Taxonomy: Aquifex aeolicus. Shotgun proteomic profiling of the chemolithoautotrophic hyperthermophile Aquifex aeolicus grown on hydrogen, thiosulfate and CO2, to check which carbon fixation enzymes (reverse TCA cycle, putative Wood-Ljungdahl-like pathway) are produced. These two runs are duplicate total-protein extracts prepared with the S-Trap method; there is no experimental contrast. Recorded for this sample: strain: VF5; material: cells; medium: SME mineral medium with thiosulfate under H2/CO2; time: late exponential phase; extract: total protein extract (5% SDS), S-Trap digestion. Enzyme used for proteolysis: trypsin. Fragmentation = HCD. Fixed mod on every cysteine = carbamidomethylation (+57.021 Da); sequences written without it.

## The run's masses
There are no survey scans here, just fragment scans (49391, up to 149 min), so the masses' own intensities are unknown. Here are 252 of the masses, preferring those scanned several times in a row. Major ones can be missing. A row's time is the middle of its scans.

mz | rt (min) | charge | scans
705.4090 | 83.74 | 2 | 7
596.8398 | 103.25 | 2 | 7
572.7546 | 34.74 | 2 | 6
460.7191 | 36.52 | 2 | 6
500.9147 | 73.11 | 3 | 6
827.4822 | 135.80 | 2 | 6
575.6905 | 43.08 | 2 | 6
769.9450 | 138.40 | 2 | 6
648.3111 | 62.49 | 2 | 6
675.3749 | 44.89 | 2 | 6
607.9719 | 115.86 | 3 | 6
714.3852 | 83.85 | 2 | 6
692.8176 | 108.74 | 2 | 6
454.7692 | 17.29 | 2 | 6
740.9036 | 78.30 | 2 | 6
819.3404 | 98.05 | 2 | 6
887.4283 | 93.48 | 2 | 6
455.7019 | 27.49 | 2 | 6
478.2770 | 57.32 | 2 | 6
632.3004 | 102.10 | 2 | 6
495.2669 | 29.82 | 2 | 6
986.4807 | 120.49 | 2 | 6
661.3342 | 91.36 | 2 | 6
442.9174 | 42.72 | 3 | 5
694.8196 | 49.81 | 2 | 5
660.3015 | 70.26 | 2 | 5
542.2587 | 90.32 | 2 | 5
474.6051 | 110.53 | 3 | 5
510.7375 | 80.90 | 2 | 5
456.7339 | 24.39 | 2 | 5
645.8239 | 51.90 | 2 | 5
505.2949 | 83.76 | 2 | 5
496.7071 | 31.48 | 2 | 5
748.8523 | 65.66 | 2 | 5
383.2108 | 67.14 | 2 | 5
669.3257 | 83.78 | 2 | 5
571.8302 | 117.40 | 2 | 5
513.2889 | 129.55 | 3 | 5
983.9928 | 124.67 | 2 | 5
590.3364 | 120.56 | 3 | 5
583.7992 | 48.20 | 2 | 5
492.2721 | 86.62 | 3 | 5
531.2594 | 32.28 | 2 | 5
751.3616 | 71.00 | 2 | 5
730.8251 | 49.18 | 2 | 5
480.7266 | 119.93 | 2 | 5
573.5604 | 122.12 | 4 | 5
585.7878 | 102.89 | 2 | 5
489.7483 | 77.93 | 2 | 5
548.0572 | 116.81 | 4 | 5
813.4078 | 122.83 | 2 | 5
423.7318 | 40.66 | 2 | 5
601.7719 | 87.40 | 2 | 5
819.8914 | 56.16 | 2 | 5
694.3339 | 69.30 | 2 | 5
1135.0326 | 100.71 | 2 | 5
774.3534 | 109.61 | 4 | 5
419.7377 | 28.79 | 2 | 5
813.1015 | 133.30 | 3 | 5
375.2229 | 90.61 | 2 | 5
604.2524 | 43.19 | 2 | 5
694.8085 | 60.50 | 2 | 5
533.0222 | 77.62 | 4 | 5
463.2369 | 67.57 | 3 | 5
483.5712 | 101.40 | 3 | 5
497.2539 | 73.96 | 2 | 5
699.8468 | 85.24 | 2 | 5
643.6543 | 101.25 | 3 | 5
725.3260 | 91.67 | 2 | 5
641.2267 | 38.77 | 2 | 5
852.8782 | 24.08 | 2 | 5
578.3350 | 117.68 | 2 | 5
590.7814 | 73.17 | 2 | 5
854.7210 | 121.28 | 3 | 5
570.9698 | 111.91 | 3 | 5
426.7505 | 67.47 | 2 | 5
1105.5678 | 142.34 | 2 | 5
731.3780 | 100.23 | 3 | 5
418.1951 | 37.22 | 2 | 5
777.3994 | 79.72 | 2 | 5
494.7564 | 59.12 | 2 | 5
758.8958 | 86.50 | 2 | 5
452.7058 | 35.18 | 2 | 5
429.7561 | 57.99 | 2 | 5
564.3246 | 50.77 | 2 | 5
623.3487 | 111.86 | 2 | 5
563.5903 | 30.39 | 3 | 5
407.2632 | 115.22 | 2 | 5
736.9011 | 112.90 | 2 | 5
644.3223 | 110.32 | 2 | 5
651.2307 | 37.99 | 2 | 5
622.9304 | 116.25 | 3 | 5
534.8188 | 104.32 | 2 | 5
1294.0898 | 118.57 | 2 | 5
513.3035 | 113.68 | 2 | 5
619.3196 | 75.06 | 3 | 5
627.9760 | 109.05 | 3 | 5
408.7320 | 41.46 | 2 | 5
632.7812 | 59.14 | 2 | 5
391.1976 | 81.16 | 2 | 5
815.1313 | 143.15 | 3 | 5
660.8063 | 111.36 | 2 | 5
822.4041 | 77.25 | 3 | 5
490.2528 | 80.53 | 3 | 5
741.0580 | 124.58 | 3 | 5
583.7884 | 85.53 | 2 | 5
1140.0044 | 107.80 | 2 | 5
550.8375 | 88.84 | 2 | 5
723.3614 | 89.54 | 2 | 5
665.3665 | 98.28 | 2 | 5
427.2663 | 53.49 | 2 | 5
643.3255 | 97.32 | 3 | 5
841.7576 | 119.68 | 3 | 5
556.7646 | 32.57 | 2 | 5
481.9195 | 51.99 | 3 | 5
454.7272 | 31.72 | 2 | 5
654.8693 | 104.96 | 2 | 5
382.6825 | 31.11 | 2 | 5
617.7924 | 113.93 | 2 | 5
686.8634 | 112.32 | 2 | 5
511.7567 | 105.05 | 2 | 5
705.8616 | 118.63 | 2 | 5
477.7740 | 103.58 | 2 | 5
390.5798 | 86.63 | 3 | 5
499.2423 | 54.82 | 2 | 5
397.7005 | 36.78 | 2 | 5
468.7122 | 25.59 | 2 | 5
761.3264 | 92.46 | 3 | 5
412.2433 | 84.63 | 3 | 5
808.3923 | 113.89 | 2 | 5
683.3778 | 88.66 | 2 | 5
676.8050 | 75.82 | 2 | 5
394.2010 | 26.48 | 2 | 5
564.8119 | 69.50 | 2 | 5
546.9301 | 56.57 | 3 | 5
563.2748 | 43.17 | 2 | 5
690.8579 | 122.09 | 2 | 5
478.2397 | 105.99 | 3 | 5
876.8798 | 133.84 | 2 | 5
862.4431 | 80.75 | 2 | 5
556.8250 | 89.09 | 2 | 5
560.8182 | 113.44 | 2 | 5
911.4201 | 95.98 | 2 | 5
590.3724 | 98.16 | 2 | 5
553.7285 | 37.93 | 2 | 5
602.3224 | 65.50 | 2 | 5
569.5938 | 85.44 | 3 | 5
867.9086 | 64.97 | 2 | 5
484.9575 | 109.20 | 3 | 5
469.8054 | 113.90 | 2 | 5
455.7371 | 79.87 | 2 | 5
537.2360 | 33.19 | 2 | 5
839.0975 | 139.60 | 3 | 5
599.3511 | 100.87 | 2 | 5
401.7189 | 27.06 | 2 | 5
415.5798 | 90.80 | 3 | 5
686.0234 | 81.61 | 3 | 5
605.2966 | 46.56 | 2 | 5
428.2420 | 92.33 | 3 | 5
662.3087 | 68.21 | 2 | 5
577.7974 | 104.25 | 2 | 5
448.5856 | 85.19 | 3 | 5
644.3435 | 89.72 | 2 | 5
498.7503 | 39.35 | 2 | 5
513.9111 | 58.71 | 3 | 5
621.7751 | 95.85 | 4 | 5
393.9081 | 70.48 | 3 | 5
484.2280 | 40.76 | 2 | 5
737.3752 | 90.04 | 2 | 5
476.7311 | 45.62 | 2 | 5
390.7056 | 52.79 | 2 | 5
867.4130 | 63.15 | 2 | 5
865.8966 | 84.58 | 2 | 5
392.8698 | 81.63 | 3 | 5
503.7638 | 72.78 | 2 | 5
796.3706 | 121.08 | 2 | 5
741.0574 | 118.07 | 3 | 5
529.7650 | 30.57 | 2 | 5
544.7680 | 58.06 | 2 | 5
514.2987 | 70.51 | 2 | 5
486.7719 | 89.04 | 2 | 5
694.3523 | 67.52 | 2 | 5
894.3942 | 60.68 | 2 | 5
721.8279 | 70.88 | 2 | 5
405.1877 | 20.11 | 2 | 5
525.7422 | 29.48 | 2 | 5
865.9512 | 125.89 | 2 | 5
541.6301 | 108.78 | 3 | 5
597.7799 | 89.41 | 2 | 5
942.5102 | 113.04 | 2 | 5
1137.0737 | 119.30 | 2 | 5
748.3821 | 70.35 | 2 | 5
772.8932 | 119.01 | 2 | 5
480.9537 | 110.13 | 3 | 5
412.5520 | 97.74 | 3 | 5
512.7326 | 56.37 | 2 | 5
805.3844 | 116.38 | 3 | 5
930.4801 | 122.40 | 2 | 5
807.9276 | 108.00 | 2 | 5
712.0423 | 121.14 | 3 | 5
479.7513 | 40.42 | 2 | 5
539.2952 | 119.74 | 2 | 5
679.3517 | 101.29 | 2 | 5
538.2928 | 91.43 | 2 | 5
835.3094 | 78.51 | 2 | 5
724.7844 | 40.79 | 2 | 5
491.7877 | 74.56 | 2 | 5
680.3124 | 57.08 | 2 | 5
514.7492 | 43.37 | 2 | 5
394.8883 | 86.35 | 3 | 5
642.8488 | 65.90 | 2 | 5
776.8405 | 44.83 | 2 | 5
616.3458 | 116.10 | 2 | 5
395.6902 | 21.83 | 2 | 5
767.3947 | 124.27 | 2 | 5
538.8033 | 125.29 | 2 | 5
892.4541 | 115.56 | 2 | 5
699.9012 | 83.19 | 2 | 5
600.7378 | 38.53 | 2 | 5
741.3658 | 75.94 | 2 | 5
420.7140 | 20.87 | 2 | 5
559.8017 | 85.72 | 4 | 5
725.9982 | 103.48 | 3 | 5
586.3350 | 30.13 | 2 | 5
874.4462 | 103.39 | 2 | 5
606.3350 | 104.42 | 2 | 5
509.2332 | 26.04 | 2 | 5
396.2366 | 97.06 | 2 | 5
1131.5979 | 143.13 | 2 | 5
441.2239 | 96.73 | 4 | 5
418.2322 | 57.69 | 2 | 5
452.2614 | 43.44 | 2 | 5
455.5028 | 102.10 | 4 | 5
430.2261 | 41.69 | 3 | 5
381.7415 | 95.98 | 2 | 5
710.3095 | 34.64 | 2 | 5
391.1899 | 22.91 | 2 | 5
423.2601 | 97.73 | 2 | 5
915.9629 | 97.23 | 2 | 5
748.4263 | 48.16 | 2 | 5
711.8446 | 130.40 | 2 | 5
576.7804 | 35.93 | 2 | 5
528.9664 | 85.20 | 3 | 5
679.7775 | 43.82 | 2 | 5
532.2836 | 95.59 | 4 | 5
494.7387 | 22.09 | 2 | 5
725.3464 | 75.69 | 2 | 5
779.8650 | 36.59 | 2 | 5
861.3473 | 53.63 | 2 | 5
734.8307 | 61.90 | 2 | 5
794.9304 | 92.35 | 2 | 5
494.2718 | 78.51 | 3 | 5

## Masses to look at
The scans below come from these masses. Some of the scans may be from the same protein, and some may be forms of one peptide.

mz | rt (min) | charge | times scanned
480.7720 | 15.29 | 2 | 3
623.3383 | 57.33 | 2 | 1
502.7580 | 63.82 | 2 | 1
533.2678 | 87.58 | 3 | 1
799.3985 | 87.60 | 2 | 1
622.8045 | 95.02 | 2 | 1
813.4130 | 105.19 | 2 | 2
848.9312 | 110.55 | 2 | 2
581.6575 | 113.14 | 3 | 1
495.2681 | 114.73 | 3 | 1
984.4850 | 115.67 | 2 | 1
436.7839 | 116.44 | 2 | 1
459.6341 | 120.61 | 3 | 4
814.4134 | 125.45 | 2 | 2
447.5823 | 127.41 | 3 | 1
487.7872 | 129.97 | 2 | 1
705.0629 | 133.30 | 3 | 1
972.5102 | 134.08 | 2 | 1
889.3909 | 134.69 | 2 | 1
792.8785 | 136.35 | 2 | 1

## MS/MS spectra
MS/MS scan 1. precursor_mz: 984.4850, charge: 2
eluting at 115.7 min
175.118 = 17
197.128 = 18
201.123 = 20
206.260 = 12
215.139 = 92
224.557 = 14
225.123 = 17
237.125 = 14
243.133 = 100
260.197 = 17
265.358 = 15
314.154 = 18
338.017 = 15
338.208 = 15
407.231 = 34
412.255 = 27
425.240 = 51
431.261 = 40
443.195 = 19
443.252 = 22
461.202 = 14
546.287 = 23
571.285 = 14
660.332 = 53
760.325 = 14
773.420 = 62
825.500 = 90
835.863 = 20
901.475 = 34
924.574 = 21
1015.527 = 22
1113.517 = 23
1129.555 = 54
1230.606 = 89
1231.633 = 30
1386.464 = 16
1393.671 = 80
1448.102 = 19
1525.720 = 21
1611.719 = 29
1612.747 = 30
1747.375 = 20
Best hit: EILSMYTNNQINDGNLK picked at isotope +1, almost certain, 99%
From: GGDEF domain-containing protein (aq_387, O66708)
Assigned peaks: 243.133 (b2); 215.139 (a2); 1230.606 (y11); 1393.671 (y12); 773.420 (y7); 1129.555 (y10); 660.332 (y6); 425.240 (b4-18); 431.261 (y4); 901.475 (y8); 546.287 (y5); 1015.527 (y9); 443.252 (b4); 201.123 (internal-LS); 260.197 (y2); 225.123 (b2-18); 338.208 (b3-18)

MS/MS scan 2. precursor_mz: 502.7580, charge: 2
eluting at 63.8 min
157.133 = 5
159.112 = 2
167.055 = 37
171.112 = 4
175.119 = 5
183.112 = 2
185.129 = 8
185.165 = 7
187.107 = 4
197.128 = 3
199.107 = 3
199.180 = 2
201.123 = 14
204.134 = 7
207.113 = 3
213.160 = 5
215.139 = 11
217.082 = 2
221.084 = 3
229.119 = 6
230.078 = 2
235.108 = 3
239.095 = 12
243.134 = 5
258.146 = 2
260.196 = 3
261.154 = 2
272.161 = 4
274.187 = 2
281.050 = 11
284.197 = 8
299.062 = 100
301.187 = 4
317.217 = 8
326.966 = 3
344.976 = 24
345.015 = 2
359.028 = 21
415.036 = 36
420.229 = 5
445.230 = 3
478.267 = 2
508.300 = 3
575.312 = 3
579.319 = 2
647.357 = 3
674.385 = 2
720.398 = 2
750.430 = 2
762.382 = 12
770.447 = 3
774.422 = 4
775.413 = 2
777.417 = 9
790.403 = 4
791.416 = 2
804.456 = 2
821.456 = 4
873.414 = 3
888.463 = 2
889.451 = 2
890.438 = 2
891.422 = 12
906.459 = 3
Best hit: IEDNICLK, highly likely, 90%
From: GGDEF domain-containing protein (aq_387, O66708)
Assigned peaks: 762.382 (y6); 891.422 (y7); 215.139 (a2); 420.229 (y3); 243.134 (b2); 647.357 (y5); 260.196 (y2); 873.414 (y7-18)

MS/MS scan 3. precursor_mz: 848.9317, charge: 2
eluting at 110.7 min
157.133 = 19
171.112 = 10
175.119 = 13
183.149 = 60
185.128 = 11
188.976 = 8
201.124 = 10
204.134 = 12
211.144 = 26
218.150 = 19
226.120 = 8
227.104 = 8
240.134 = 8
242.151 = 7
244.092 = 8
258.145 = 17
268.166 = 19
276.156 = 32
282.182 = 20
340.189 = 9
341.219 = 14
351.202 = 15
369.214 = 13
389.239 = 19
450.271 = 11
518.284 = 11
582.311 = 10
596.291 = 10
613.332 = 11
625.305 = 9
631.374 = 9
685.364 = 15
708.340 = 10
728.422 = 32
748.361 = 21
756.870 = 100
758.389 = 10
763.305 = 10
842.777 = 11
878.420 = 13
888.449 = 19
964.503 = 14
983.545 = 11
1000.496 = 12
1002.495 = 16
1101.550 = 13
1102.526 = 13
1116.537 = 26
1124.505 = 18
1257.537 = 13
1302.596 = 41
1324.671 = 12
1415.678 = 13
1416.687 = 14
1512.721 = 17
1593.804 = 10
Best hit: ALPLGENNCPLEIEK, almost certain, 99%
From: Uncharacterized protein aq_2027 (aq_2027, O67821)
Assigned peaks: 756.870 (y13^2); 183.149 (internal-LP-28); 1302.596 (y11); 728.422 (y6); 276.156 (y2); 211.144 (internal-LP); 1116.537 (y9); 748.361 (y13-17^2); 282.182 (b3); 389.239 (y3); 268.166 (internal-PLG); 888.449 (y7); 157.133 (a2); 258.145 (y2-18); 1512.721 (y13); 1002.495 (y8); 1416.687 (y12 M+1); 1415.678 (y12); 518.284 (y4); 185.128 (b2); 708.340 (y12^2); 171.112 (internal-LG); 582.311 (internal-PLEIE); 340.189 (internal-PLE); 631.374 (y5); 244.092 (internal-EN)

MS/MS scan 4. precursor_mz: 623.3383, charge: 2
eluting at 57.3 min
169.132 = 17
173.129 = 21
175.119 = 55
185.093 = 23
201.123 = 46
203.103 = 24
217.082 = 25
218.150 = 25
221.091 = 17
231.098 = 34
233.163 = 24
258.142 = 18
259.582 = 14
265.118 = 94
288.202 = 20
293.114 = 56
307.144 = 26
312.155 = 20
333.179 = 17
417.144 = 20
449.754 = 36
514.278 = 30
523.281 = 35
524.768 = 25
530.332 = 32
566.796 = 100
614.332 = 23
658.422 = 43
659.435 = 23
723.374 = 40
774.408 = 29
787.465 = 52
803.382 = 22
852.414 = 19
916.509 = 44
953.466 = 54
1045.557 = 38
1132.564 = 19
Best hit: LSEEEKEILR, almost certain, 99%
From: GGDEF domain-containing protein (aq_387, O66708)
Assigned peaks: 566.796 (y9^2); 175.119 (y1); 787.465 (y6); 201.123 (b2); 916.509 (y7); 658.422 (y5); 1045.557 (y8); 449.754 (y7-18^2); 523.281 (y8^2); 530.332 (y4); 514.278 (y8-18^2); 217.082 (internal-SE); 614.332 (prec-18^2); 173.129 (a2); 288.202 (y2); 312.155 (b3-18); 258.142 (internal-EK)

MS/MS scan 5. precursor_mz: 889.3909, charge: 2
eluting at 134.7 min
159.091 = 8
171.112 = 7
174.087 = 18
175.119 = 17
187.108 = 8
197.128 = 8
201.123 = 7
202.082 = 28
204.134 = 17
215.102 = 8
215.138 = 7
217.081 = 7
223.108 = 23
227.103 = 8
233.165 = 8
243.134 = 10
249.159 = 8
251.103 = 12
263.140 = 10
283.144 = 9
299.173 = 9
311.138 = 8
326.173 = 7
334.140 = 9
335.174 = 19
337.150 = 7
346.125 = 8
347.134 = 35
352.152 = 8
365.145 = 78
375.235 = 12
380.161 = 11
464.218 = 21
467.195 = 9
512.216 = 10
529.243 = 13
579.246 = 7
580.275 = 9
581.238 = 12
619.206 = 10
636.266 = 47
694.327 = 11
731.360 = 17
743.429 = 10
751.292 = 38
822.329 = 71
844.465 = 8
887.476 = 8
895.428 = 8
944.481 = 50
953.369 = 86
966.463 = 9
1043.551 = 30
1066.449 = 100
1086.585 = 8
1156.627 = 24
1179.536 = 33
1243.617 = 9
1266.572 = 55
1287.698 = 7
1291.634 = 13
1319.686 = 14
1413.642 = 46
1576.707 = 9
Best hit: NSYFSILMADGDEMGK, almost certain, 99%
From: GGDEF domain-containing protein (aq_387, O66708)
Assigned peaks: 1066.449 (y10); 953.369 (y9); 365.145 (b3); 822.329 (y8); 1266.572 (y12); 636.266 (y6); 1413.642 (y13); 751.292 (y7); 347.134 (b3-18); 1179.536 (y11); 202.082 (b2); 223.108 (internal-SY-28); 464.218 (y4); 335.174 (y3); 174.087 (a2); 204.134 (y2); 581.238 (b5-18); 251.103 (internal-SY); 694.327 (b6-18); 512.216 (b4); 283.144 (internal-YF-28); 1576.707 (y14); 187.108 (y2-17); 311.138 (internal-YF); 201.123 (internal-SI); 337.150 (a3); 579.246 (y5)
Further peaks fit a co-eluting peptide: ESELYLVGNLEENLR (2+), giving 175.119 (y1); 217.081 (b2); 346.125 (b3); 944.481 (y8); 1043.551 (y9); 1156.627 (y10)

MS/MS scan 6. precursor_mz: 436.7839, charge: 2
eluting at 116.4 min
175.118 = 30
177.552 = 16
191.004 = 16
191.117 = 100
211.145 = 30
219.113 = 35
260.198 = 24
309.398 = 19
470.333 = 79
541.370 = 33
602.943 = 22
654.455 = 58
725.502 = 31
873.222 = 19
Best hit: FALAPLIK, almost certain, 99%
From: GGDEF domain-containing protein (aq_387, O66708)
Assigned peaks: 191.117 (a2); 470.333 (y4); 654.455 (y6); 219.113 (b2); 541.370 (y5); 211.145 (internal-PL); 260.198 (y2)

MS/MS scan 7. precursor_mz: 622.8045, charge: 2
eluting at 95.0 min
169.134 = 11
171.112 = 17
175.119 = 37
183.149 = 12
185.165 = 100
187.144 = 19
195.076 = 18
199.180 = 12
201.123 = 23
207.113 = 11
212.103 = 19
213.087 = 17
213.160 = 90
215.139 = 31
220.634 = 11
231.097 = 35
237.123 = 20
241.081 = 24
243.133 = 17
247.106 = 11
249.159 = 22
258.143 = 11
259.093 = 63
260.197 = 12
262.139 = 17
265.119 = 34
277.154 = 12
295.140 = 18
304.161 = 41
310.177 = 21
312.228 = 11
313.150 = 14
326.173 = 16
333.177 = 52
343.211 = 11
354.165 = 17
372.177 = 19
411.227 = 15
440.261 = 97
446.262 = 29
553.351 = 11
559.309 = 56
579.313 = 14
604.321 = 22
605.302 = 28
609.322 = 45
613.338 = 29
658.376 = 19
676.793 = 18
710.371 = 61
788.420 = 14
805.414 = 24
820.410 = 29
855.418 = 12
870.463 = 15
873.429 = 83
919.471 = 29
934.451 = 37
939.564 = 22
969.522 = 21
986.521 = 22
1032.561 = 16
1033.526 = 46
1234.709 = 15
Best hit: EEIYTYIADK, almost certain, 99%
From: GGDEF domain-containing protein (aq_387, O66708)
Assigned peaks: 873.429 (y7); 259.093 (b2); 710.371 (y6); 333.177 (y3); 609.322 (y5); 231.097 (a2); 446.262 (y4); 241.081 (b2-18); 986.521 (y8); 372.177 (b3); 262.139 (y2); 354.165 (b3-18); 855.418 (y7-18)

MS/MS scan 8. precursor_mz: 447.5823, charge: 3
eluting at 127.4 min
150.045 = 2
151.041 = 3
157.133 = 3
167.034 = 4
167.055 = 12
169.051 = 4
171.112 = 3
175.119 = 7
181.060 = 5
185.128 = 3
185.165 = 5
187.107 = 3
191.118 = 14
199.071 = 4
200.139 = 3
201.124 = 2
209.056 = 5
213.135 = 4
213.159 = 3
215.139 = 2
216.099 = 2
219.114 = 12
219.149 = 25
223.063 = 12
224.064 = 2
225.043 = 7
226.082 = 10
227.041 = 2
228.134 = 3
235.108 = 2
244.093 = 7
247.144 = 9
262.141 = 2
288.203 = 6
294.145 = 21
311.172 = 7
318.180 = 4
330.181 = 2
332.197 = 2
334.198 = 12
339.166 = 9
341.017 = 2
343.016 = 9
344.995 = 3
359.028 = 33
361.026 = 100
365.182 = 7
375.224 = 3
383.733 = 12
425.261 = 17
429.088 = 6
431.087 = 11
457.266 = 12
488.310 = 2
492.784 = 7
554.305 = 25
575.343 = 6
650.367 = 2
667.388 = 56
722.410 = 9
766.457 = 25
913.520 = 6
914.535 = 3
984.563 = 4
Best hit: ENLAFVLEHLR, almost certain, 99%
From: GGDEF domain-containing protein (aq_387, O66708)
Assigned peaks: 667.388 (y5); 766.457 (y6); 554.305 (y4); 425.261 (y3); 383.733 (y6^2); 334.198 (y5^2); 457.266 (y7^2); 226.082 (b2-18); 339.166 (b3-18); 244.093 (b2); 492.784 (y8^2); 175.119 (y1); 288.203 (y2); 913.520 (y7); 318.180 (internal-AFV); 984.563 (y8); 213.135 (y3^2); 332.197 (internal-LAF); 650.367 (y5-17); 216.099 (a2)

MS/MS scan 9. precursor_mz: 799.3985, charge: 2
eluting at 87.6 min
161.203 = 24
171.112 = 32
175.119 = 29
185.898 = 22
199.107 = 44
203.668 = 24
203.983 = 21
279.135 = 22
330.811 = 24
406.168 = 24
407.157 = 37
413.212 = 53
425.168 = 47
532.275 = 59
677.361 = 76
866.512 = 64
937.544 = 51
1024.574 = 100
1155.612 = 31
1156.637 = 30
Best hit: EDPTMSAGLVIAHEK, highly likely, 90%
From: GGDEF domain-containing protein (aq_387, O66708)
Assigned peaks: 1024.574 (y10); 677.361 (y13^2); 866.512 (y8); 413.212 (y3); 937.544 (y9); 425.168 (b4-18); 199.107 (internal-PT); 171.112 (internal-GL); 1155.612 (y11)

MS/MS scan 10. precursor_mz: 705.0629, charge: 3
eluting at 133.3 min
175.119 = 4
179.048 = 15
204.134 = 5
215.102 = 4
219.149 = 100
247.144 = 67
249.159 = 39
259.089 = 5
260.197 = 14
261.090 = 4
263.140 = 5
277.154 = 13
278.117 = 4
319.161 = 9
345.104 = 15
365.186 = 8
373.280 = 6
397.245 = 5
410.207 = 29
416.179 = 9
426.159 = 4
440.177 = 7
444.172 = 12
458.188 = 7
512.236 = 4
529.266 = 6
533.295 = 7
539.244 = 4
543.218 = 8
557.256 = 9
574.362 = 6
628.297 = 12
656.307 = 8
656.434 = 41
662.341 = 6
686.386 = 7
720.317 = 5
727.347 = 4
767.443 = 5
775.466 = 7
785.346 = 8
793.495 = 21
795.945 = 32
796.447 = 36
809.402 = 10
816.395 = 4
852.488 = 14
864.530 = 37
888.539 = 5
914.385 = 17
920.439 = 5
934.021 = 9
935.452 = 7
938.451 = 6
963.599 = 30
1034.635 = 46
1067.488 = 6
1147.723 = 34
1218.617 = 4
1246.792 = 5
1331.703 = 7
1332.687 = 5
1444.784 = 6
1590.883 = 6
Best hit: FVYLGGDDVLAVAHPSVILK, almost certain, 99%
From: GGDEF domain-containing protein (aq_387, O66708)
Assigned peaks: 219.149 (a2); 247.144 (b2); 1034.635 (y10); 656.434 (y6); 249.159 (internal-YL-28); 864.530 (y8); 796.447 (y16^2 M+1); 1147.723 (y11); 795.945 (y16^2); 963.599 (y9); 410.207 (b3); 793.495 (y7); 345.104 (internal-GGDD); 260.197 (y2); 852.488 (y17^2); 277.154 (internal-YL); 934.021 (y18^2); 1590.883 (y16); 373.280 (y3); 574.362 (y11^2); 397.245 (internal-PSVI); 1246.792 (y12); 263.140 (internal-VY); 215.102 (internal-DV)

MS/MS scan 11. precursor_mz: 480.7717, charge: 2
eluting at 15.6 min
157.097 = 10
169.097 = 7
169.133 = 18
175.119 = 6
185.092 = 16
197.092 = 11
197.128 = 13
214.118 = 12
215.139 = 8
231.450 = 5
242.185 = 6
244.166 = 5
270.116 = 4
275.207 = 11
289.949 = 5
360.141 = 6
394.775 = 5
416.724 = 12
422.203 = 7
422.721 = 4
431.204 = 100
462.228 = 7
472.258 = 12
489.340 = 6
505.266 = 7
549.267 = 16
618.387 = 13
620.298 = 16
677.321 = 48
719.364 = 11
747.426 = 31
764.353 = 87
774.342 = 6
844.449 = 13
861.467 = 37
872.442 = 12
Best hit: VNEETLKK, almost certain, 99%
From: GGDEF domain-containing protein (aq_387, O66708)
Assigned peaks: 861.467 (y7); 747.426 (y6); 844.449 (y7-17); 618.387 (y5); 472.258 (prec-17^2); 214.118 (b2); 197.092 (b2-17); 275.207 (y2); 360.141 (internal-EET); 489.340 (y4); 422.721 (y7-17^2)

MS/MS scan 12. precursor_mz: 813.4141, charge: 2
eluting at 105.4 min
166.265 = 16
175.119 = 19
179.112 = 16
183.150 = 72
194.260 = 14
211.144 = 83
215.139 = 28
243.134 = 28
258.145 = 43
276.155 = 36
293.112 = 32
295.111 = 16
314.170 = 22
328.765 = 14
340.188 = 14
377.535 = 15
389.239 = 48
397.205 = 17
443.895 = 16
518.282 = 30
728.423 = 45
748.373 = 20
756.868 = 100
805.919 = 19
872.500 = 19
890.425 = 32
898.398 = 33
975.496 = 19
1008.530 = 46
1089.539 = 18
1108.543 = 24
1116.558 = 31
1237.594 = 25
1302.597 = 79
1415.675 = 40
Compared with scan 3, the neutral mass is about 71.04 Da lighter. Shared peaks include scan 3's y2, y3, y4, y6, y11, y12 and y13^2. Moved by the same mass: scan 3's b3 to 211.144 (b2 here).
Best hit: LPLGENNCPLEIEK, almost certain, 99%
From: Uncharacterized protein aq_2027 (aq_2027, O67821)
Assigned peaks: 756.868 (y13^2); 211.144 (b2); 1302.597 (y11); 183.150 (a2); 389.239 (y3); 728.423 (y6); 258.145 (y2-18); 1415.675 (y12); 276.155 (y2); 898.398 (b8); 518.282 (y4); 215.139 (internal-LE-28); 243.134 (internal-LE); 1237.594 (b11); 1108.543 (b10); 397.205 (internal-PLGE); 340.188 (internal-PLE)

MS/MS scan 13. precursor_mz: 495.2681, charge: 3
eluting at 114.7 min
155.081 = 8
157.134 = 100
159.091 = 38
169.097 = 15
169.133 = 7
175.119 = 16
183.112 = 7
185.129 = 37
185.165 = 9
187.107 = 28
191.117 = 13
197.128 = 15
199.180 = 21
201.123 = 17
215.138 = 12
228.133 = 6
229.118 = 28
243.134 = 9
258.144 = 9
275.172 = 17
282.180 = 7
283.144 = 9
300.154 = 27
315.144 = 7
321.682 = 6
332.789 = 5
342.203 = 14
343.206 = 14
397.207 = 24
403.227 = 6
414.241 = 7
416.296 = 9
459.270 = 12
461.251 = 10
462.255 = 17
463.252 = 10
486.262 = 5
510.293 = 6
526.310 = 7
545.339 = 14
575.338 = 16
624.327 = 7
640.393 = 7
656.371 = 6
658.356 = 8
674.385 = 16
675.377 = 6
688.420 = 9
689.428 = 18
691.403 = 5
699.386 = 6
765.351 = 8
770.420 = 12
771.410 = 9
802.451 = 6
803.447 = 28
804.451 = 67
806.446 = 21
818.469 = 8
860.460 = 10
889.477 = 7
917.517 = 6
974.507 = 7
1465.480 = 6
Best hit: PALDLNWEELRK, almost certain, 99%
From: GGDEF domain-containing protein (aq_387, O66708)
Assigned peaks: 159.091 (imm W); 397.207 (b4); 674.385 (y5); 169.097 (b2); 545.339 (y4); 860.460 (y6); 416.296 (y3); 658.356 (y10^2); 282.180 (b3); 624.327 (b6); 974.507 (y7); 656.371 (y5-18); 510.293 (b5)

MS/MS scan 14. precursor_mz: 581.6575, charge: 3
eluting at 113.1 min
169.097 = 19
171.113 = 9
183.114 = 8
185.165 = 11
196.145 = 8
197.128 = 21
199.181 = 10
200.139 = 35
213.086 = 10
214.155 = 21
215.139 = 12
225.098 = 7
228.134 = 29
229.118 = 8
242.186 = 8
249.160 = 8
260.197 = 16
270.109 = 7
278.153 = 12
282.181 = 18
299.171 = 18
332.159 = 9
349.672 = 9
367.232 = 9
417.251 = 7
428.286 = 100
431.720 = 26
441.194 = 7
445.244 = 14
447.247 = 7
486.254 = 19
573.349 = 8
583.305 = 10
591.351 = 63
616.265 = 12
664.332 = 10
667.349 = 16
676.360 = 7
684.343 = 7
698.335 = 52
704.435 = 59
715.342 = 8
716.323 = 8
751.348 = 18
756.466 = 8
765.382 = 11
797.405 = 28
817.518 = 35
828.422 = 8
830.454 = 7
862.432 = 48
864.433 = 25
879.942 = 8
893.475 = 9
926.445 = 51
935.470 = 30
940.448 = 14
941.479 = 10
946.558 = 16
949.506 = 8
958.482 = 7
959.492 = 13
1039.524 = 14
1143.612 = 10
Best hit: LKEDPDVEIIYPAIK, almost certain, 99%
From: GGDEF domain-containing protein (aq_387, O66708)
Assigned peaks: 428.286 (y4); 591.351 (y5); 704.435 (y6); 698.335 (b6); 926.445 (b8); 817.518 (y7); 797.405 (b7); 169.097 (internal-PA); 486.254 (b4); 282.181 (internal-PAI); 260.197 (y2); 946.558 (y8); 445.244 (internal-IYPA); 1039.524 (b9); 213.086 (internal-DP); 583.305 (b5); 332.159 (internal-YPA); 349.672 (b6^2); 229.118 (internal-VE); 242.186 (b2); 441.194 (internal-PDVE)
Further peaks fit a co-eluting peptide: QIGIGVYDIHSPAIPTKEEMK (4+), giving 278.153 (y2); 299.171 (b3); 664.332 (y5); 765.382 (y6); 862.432 (y7); 1143.612 (y10)

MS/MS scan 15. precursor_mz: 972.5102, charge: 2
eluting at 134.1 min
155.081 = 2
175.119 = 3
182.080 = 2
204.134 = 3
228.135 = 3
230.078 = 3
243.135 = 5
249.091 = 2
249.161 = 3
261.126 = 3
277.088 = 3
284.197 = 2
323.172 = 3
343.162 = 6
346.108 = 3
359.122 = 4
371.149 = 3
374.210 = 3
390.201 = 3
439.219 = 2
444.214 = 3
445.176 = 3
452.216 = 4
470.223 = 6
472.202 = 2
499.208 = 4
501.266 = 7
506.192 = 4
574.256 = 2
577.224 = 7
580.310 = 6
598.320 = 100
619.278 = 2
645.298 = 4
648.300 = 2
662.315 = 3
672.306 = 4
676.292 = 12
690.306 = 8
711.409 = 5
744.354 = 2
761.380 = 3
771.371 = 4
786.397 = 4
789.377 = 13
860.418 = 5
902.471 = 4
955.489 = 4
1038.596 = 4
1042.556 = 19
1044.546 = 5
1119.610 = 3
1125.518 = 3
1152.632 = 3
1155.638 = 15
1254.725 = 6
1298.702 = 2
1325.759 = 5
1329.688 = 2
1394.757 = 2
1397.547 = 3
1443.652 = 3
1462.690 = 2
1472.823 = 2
Best hit: IGGDEFAVIAPYIPPQEK, almost certain, 99%
From: Uncharacterized protein aq_2027 (aq_2027, O67821)
Assigned peaks: 598.320 (y5); 1042.556 (y9); 1155.638 (y10); 789.377 (b8); 690.306 (b7); 501.266 (y4); 580.310 (y5-18); 1254.725 (y11); 343.162 (b4); 711.409 (y6); 1325.759 (y12); 452.216 (internal-PPQE); 359.122 (internal-GGDE); 955.489 (b10-18); 902.471 (b9); 672.306 (b7-18); 771.371 (b8-18); 230.078 (internal-GGD); 374.210 (internal-PYI); 761.380 (a8); 323.172 (internal-PPQ); 228.135 (b3); 662.315 (a7); 261.126 (internal-PY); 472.202 (b5); 1472.823 (y13); 284.197 (internal-AVI); 619.278 (b6)

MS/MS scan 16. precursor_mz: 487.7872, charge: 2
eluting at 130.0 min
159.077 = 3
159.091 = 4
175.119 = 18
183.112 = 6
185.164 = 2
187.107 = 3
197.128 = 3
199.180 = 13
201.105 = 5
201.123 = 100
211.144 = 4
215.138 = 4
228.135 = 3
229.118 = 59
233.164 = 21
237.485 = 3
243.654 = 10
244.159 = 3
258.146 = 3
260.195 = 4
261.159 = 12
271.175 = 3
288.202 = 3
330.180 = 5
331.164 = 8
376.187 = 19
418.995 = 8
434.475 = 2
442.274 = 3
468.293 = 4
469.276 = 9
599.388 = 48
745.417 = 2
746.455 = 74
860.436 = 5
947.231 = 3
Best hit: DLFLPTLR, almost certain, 99%
From: Uncharacterized protein aq_2027 (aq_2027, O67821)
Assigned peaks: 201.123 (a2); 746.455 (y6); 229.118 (b2); 599.388 (y5); 233.164 (internal-LF-28); 376.187 (b3); 175.119 (y1); 261.159 (internal-LF); 243.654 (y4^2); 469.276 (y4-17); 211.144 (internal-LP); 468.293 (y4-18); 215.138 (internal-TL); 271.175 (y2-17); 288.202 (y2); 197.128 (internal-TL-18)

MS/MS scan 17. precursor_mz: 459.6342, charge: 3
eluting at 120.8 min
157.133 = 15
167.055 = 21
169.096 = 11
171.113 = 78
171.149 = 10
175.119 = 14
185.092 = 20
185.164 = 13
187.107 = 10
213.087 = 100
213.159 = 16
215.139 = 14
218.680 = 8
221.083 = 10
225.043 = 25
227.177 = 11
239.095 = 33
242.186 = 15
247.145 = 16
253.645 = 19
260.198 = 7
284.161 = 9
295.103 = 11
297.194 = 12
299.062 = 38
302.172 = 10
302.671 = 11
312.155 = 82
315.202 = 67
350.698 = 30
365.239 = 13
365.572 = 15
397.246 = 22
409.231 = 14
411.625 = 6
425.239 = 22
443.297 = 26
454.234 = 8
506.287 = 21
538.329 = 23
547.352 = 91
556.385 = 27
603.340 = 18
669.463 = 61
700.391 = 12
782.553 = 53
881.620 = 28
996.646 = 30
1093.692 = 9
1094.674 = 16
Best hit: VAIPDVILLKPAK, almost certain, 99%
From: Uncharacterized protein aq_2027 (aq_2027, O67821)
Assigned peaks: 547.352 (y10^2); 312.155 (internal-PDV); 171.113 (b2); 315.202 (y3); 669.463 (y6); 782.553 (y7); 996.646 (y9); 881.620 (y8); 556.385 (y5); 443.297 (y4); 425.239 (internal-IPDV); 365.572 (y10^3 M+1); 365.239 (y10^3); 297.194 (y3-18); 1093.692 (y10)

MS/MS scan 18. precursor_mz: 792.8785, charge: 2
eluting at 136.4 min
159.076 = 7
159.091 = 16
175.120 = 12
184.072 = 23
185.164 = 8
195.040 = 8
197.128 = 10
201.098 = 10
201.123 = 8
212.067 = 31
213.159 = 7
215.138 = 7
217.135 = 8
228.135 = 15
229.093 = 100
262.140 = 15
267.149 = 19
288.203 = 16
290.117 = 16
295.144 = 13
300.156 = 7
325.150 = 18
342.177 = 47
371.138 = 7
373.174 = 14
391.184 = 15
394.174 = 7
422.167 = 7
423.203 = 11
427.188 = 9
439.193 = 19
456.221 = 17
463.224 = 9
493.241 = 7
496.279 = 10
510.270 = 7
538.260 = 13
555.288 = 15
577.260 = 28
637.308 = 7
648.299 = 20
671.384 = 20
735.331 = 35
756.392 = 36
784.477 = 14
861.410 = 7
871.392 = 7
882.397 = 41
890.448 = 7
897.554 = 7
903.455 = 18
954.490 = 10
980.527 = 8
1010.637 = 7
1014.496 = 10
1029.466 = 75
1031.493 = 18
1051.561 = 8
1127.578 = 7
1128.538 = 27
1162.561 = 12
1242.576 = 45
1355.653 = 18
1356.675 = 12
Best hit: NNLNVFFSAWEDK picked at isotope +1, highly likely, 90%
Assigned peaks: 229.093 (b2); 1029.466 (y8); 342.177 (b3); 1242.576 (y10); 882.397 (y7); 735.331 (y6); 212.067 (b2-17); 577.260 (y4); 1128.538 (y9); 648.299 (y5); 267.149 (internal-FF-28); 439.193 (b4-17); 325.150 (b3-17); 1355.653 (y11); 456.221 (b4); 159.091 (imm W); 228.135 (internal-NL); 555.288 (b5); 262.140 (y2); 391.184 (y3); 373.174 (y3-18); 295.144 (internal-FF); 538.260 (b5-17); 201.098 (a2); 159.076 (internal-SA)

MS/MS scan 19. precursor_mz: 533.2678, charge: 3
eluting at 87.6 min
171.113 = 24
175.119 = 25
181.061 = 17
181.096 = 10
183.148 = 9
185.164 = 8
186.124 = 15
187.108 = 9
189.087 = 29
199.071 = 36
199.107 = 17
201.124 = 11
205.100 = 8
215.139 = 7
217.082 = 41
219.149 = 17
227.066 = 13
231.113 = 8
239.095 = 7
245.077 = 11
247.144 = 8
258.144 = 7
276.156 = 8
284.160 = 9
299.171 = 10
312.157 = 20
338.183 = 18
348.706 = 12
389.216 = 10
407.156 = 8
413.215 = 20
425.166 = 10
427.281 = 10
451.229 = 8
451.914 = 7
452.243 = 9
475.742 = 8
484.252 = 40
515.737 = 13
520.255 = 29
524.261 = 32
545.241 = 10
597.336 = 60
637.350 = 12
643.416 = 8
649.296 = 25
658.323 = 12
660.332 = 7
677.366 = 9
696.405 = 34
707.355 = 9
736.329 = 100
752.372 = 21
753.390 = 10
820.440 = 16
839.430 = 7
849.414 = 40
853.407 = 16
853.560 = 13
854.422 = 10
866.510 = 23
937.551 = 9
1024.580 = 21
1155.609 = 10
The same neutral mass as scan 9, at another charge and at about the same time. Shared peaks include that scan's y3, y8, y9, y10 and y13^2.
Best hit: EDPTMSAGLVIAHEK, almost certain, 99%
From: GGDEF domain-containing protein (aq_387, O66708)
Assigned peaks: 597.336 (y5); 217.082 (a2); 484.252 (y4); 696.405 (y6); 866.510 (y8); 1024.580 (y10); 413.215 (y3); 227.066 (b2-18); 348.706 (y6^2); 245.077 (b2); 299.171 (y5^2); 425.166 (b4-18); 545.241 (internal-PTMSAG); 677.366 (y13^2); 937.551 (y9); 451.229 (internal-IAHE); 276.156 (y2); 258.144 (y2-18); 451.914 (y13^3)

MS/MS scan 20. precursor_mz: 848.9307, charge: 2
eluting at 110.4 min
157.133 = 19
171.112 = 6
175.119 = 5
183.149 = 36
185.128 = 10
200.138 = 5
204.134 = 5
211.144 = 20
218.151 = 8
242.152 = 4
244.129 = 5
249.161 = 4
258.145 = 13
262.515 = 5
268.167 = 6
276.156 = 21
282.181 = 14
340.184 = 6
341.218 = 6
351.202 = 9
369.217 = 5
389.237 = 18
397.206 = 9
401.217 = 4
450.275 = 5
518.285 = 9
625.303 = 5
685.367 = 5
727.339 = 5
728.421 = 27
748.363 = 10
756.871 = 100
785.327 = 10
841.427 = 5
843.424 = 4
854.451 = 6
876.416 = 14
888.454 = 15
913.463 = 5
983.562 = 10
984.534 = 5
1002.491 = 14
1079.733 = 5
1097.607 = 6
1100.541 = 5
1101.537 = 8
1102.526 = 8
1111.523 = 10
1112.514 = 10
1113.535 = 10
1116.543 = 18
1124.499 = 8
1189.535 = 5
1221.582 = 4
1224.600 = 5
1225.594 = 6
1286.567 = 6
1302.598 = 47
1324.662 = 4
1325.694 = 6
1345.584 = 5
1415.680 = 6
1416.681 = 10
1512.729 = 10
Same precursor as scan 3 and at about the same time. The peaks in common include that scan's y6, y7, y8, y9, y11, y12, y13 and y13^2.
Best hit: ALPLGENNCPLEIEK, almost certain, 99%
From: Uncharacterized protein aq_2027 (aq_2027, O67821)
Assigned peaks: 756.871 (y13^2); 1302.598 (y11); 183.149 (internal-LP-28); 728.421 (y6); 276.156 (y2); 211.144 (internal-LP); 157.133 (a2); 1116.543 (y9); 389.237 (y3); 888.454 (y7); 282.181 (b3); 1002.491 (y8); 258.145 (y2-18); 1416.681 (y12 M+1); 1512.729 (y13); 748.363 (y13-17^2); 185.128 (b2); 518.285 (y4); 397.206 (internal-PLGE); 1415.680 (y12); 340.184 (internal-PLE); 268.167 (internal-PLG); 171.112 (internal-LG)

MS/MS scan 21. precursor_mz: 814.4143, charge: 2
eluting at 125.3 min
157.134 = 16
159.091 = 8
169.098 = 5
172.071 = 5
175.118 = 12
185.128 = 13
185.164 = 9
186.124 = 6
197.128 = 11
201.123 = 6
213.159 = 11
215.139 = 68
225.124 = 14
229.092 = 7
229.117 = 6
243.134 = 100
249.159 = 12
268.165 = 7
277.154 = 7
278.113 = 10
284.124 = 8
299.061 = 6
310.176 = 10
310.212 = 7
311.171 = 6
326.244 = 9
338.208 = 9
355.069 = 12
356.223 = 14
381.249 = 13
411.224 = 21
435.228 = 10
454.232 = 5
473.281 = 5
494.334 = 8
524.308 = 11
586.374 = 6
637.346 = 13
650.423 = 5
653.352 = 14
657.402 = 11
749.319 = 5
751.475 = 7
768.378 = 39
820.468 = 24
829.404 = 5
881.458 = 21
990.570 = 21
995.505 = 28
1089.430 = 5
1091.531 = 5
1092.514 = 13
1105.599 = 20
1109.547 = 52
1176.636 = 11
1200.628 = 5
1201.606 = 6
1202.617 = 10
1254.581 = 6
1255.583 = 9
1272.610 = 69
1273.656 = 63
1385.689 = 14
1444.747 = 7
Best hit: ELIYNNIDELTYK, almost certain, 99%
From: GGDEF domain-containing protein (aq_387, O66708)
Assigned peaks: 243.134 (b2); 1272.610 (y10); 215.139 (a2); 1109.547 (y9); 768.378 (y6); 995.505 (y8); 881.458 (y7); 411.224 (y3); 653.352 (y5); 1385.689 (y11); 225.124 (b2-18); 1092.514 (y9-17); 249.159 (internal-IY-28); 524.308 (y4); 278.113 (internal-YN); 310.176 (y2); 1255.583 (y10-17); 338.208 (b3-18); 229.092 (internal-NN); 277.154 (internal-IY); 201.123 (internal-ID-28); 229.117 (internal-ID); 1091.531 (y9-18)

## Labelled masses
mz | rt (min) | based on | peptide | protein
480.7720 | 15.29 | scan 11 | VNEETLKK | GGDEF domain-containing protein (O66708)
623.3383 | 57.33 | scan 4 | LSEEEKEILR | GGDEF domain-containing protein (O66708)
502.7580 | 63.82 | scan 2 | IEDNICLK | GGDEF domain-containing protein (O66708)
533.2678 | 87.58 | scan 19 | EDPTMSAGLVIAHEK | GGDEF domain-containing protein (O66708)
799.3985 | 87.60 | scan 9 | EDPTMSAGLVIAHEK | GGDEF domain-containing protein (O66708)
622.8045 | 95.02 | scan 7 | EEIYTYIADK | GGDEF domain-containing protein (O66708)
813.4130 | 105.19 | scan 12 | LPLGENNCPLEIEK | aq_2027
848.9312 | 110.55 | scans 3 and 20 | ALPLGENNCPLEIEK | aq_2027
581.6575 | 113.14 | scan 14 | LKEDPDVEIIYPAIK | GGDEF domain-containing protein (O66708)
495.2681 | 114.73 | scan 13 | PALDLNWEELRK | GGDEF domain-containing protein (O66708)
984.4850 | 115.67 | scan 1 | EILSMYTNNQINDGNLK picked at isotope +1 | GGDEF domain-containing protein (O66708)
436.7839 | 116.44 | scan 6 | FALAPLIK | GGDEF domain-containing protein (O66708)
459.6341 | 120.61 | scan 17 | VAIPDVILLKPAK | aq_2027
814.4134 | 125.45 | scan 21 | ELIYNNIDELTYK | GGDEF domain-containing protein (O66708)
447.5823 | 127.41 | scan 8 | ENLAFVLEHLR | GGDEF domain-containing protein (O66708)
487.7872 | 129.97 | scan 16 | DLFLPTLR | aq_2027
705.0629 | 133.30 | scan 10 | FVYLGGDDVLAVAHPSVILK | GGDEF domain-containing protein (O66708)
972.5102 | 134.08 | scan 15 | IGGDEFAVIAPYIPPQEK | aq_2027
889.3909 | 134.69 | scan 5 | NSYFSILMADGDEMGK | GGDEF domain-containing protein (O66708)
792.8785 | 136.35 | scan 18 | NNLNVFFSAWEDK picked at isotope +1 | -

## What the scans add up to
- Scans 1, 2, 4, 5, 6, 7, 8, 9, 10, 11, 13, 14, 19 and 21: 13 peptides of GGDEF domain-containing protein (aq_387, O66708). These scans cover residues 42-56, 94-103, 143-150, 199-210, 255-262, 269-308, 339-354, 389-416 and 440-465 of its 621 residues.
- Scans 3, 12, 15, 16, 17 and 20: 5 peptides of Uncharacterized protein aq_2027 (aq_2027, O67821). These scans cover residues 59-71, 185-199, 217-224 and 299-316 of its 364 residues.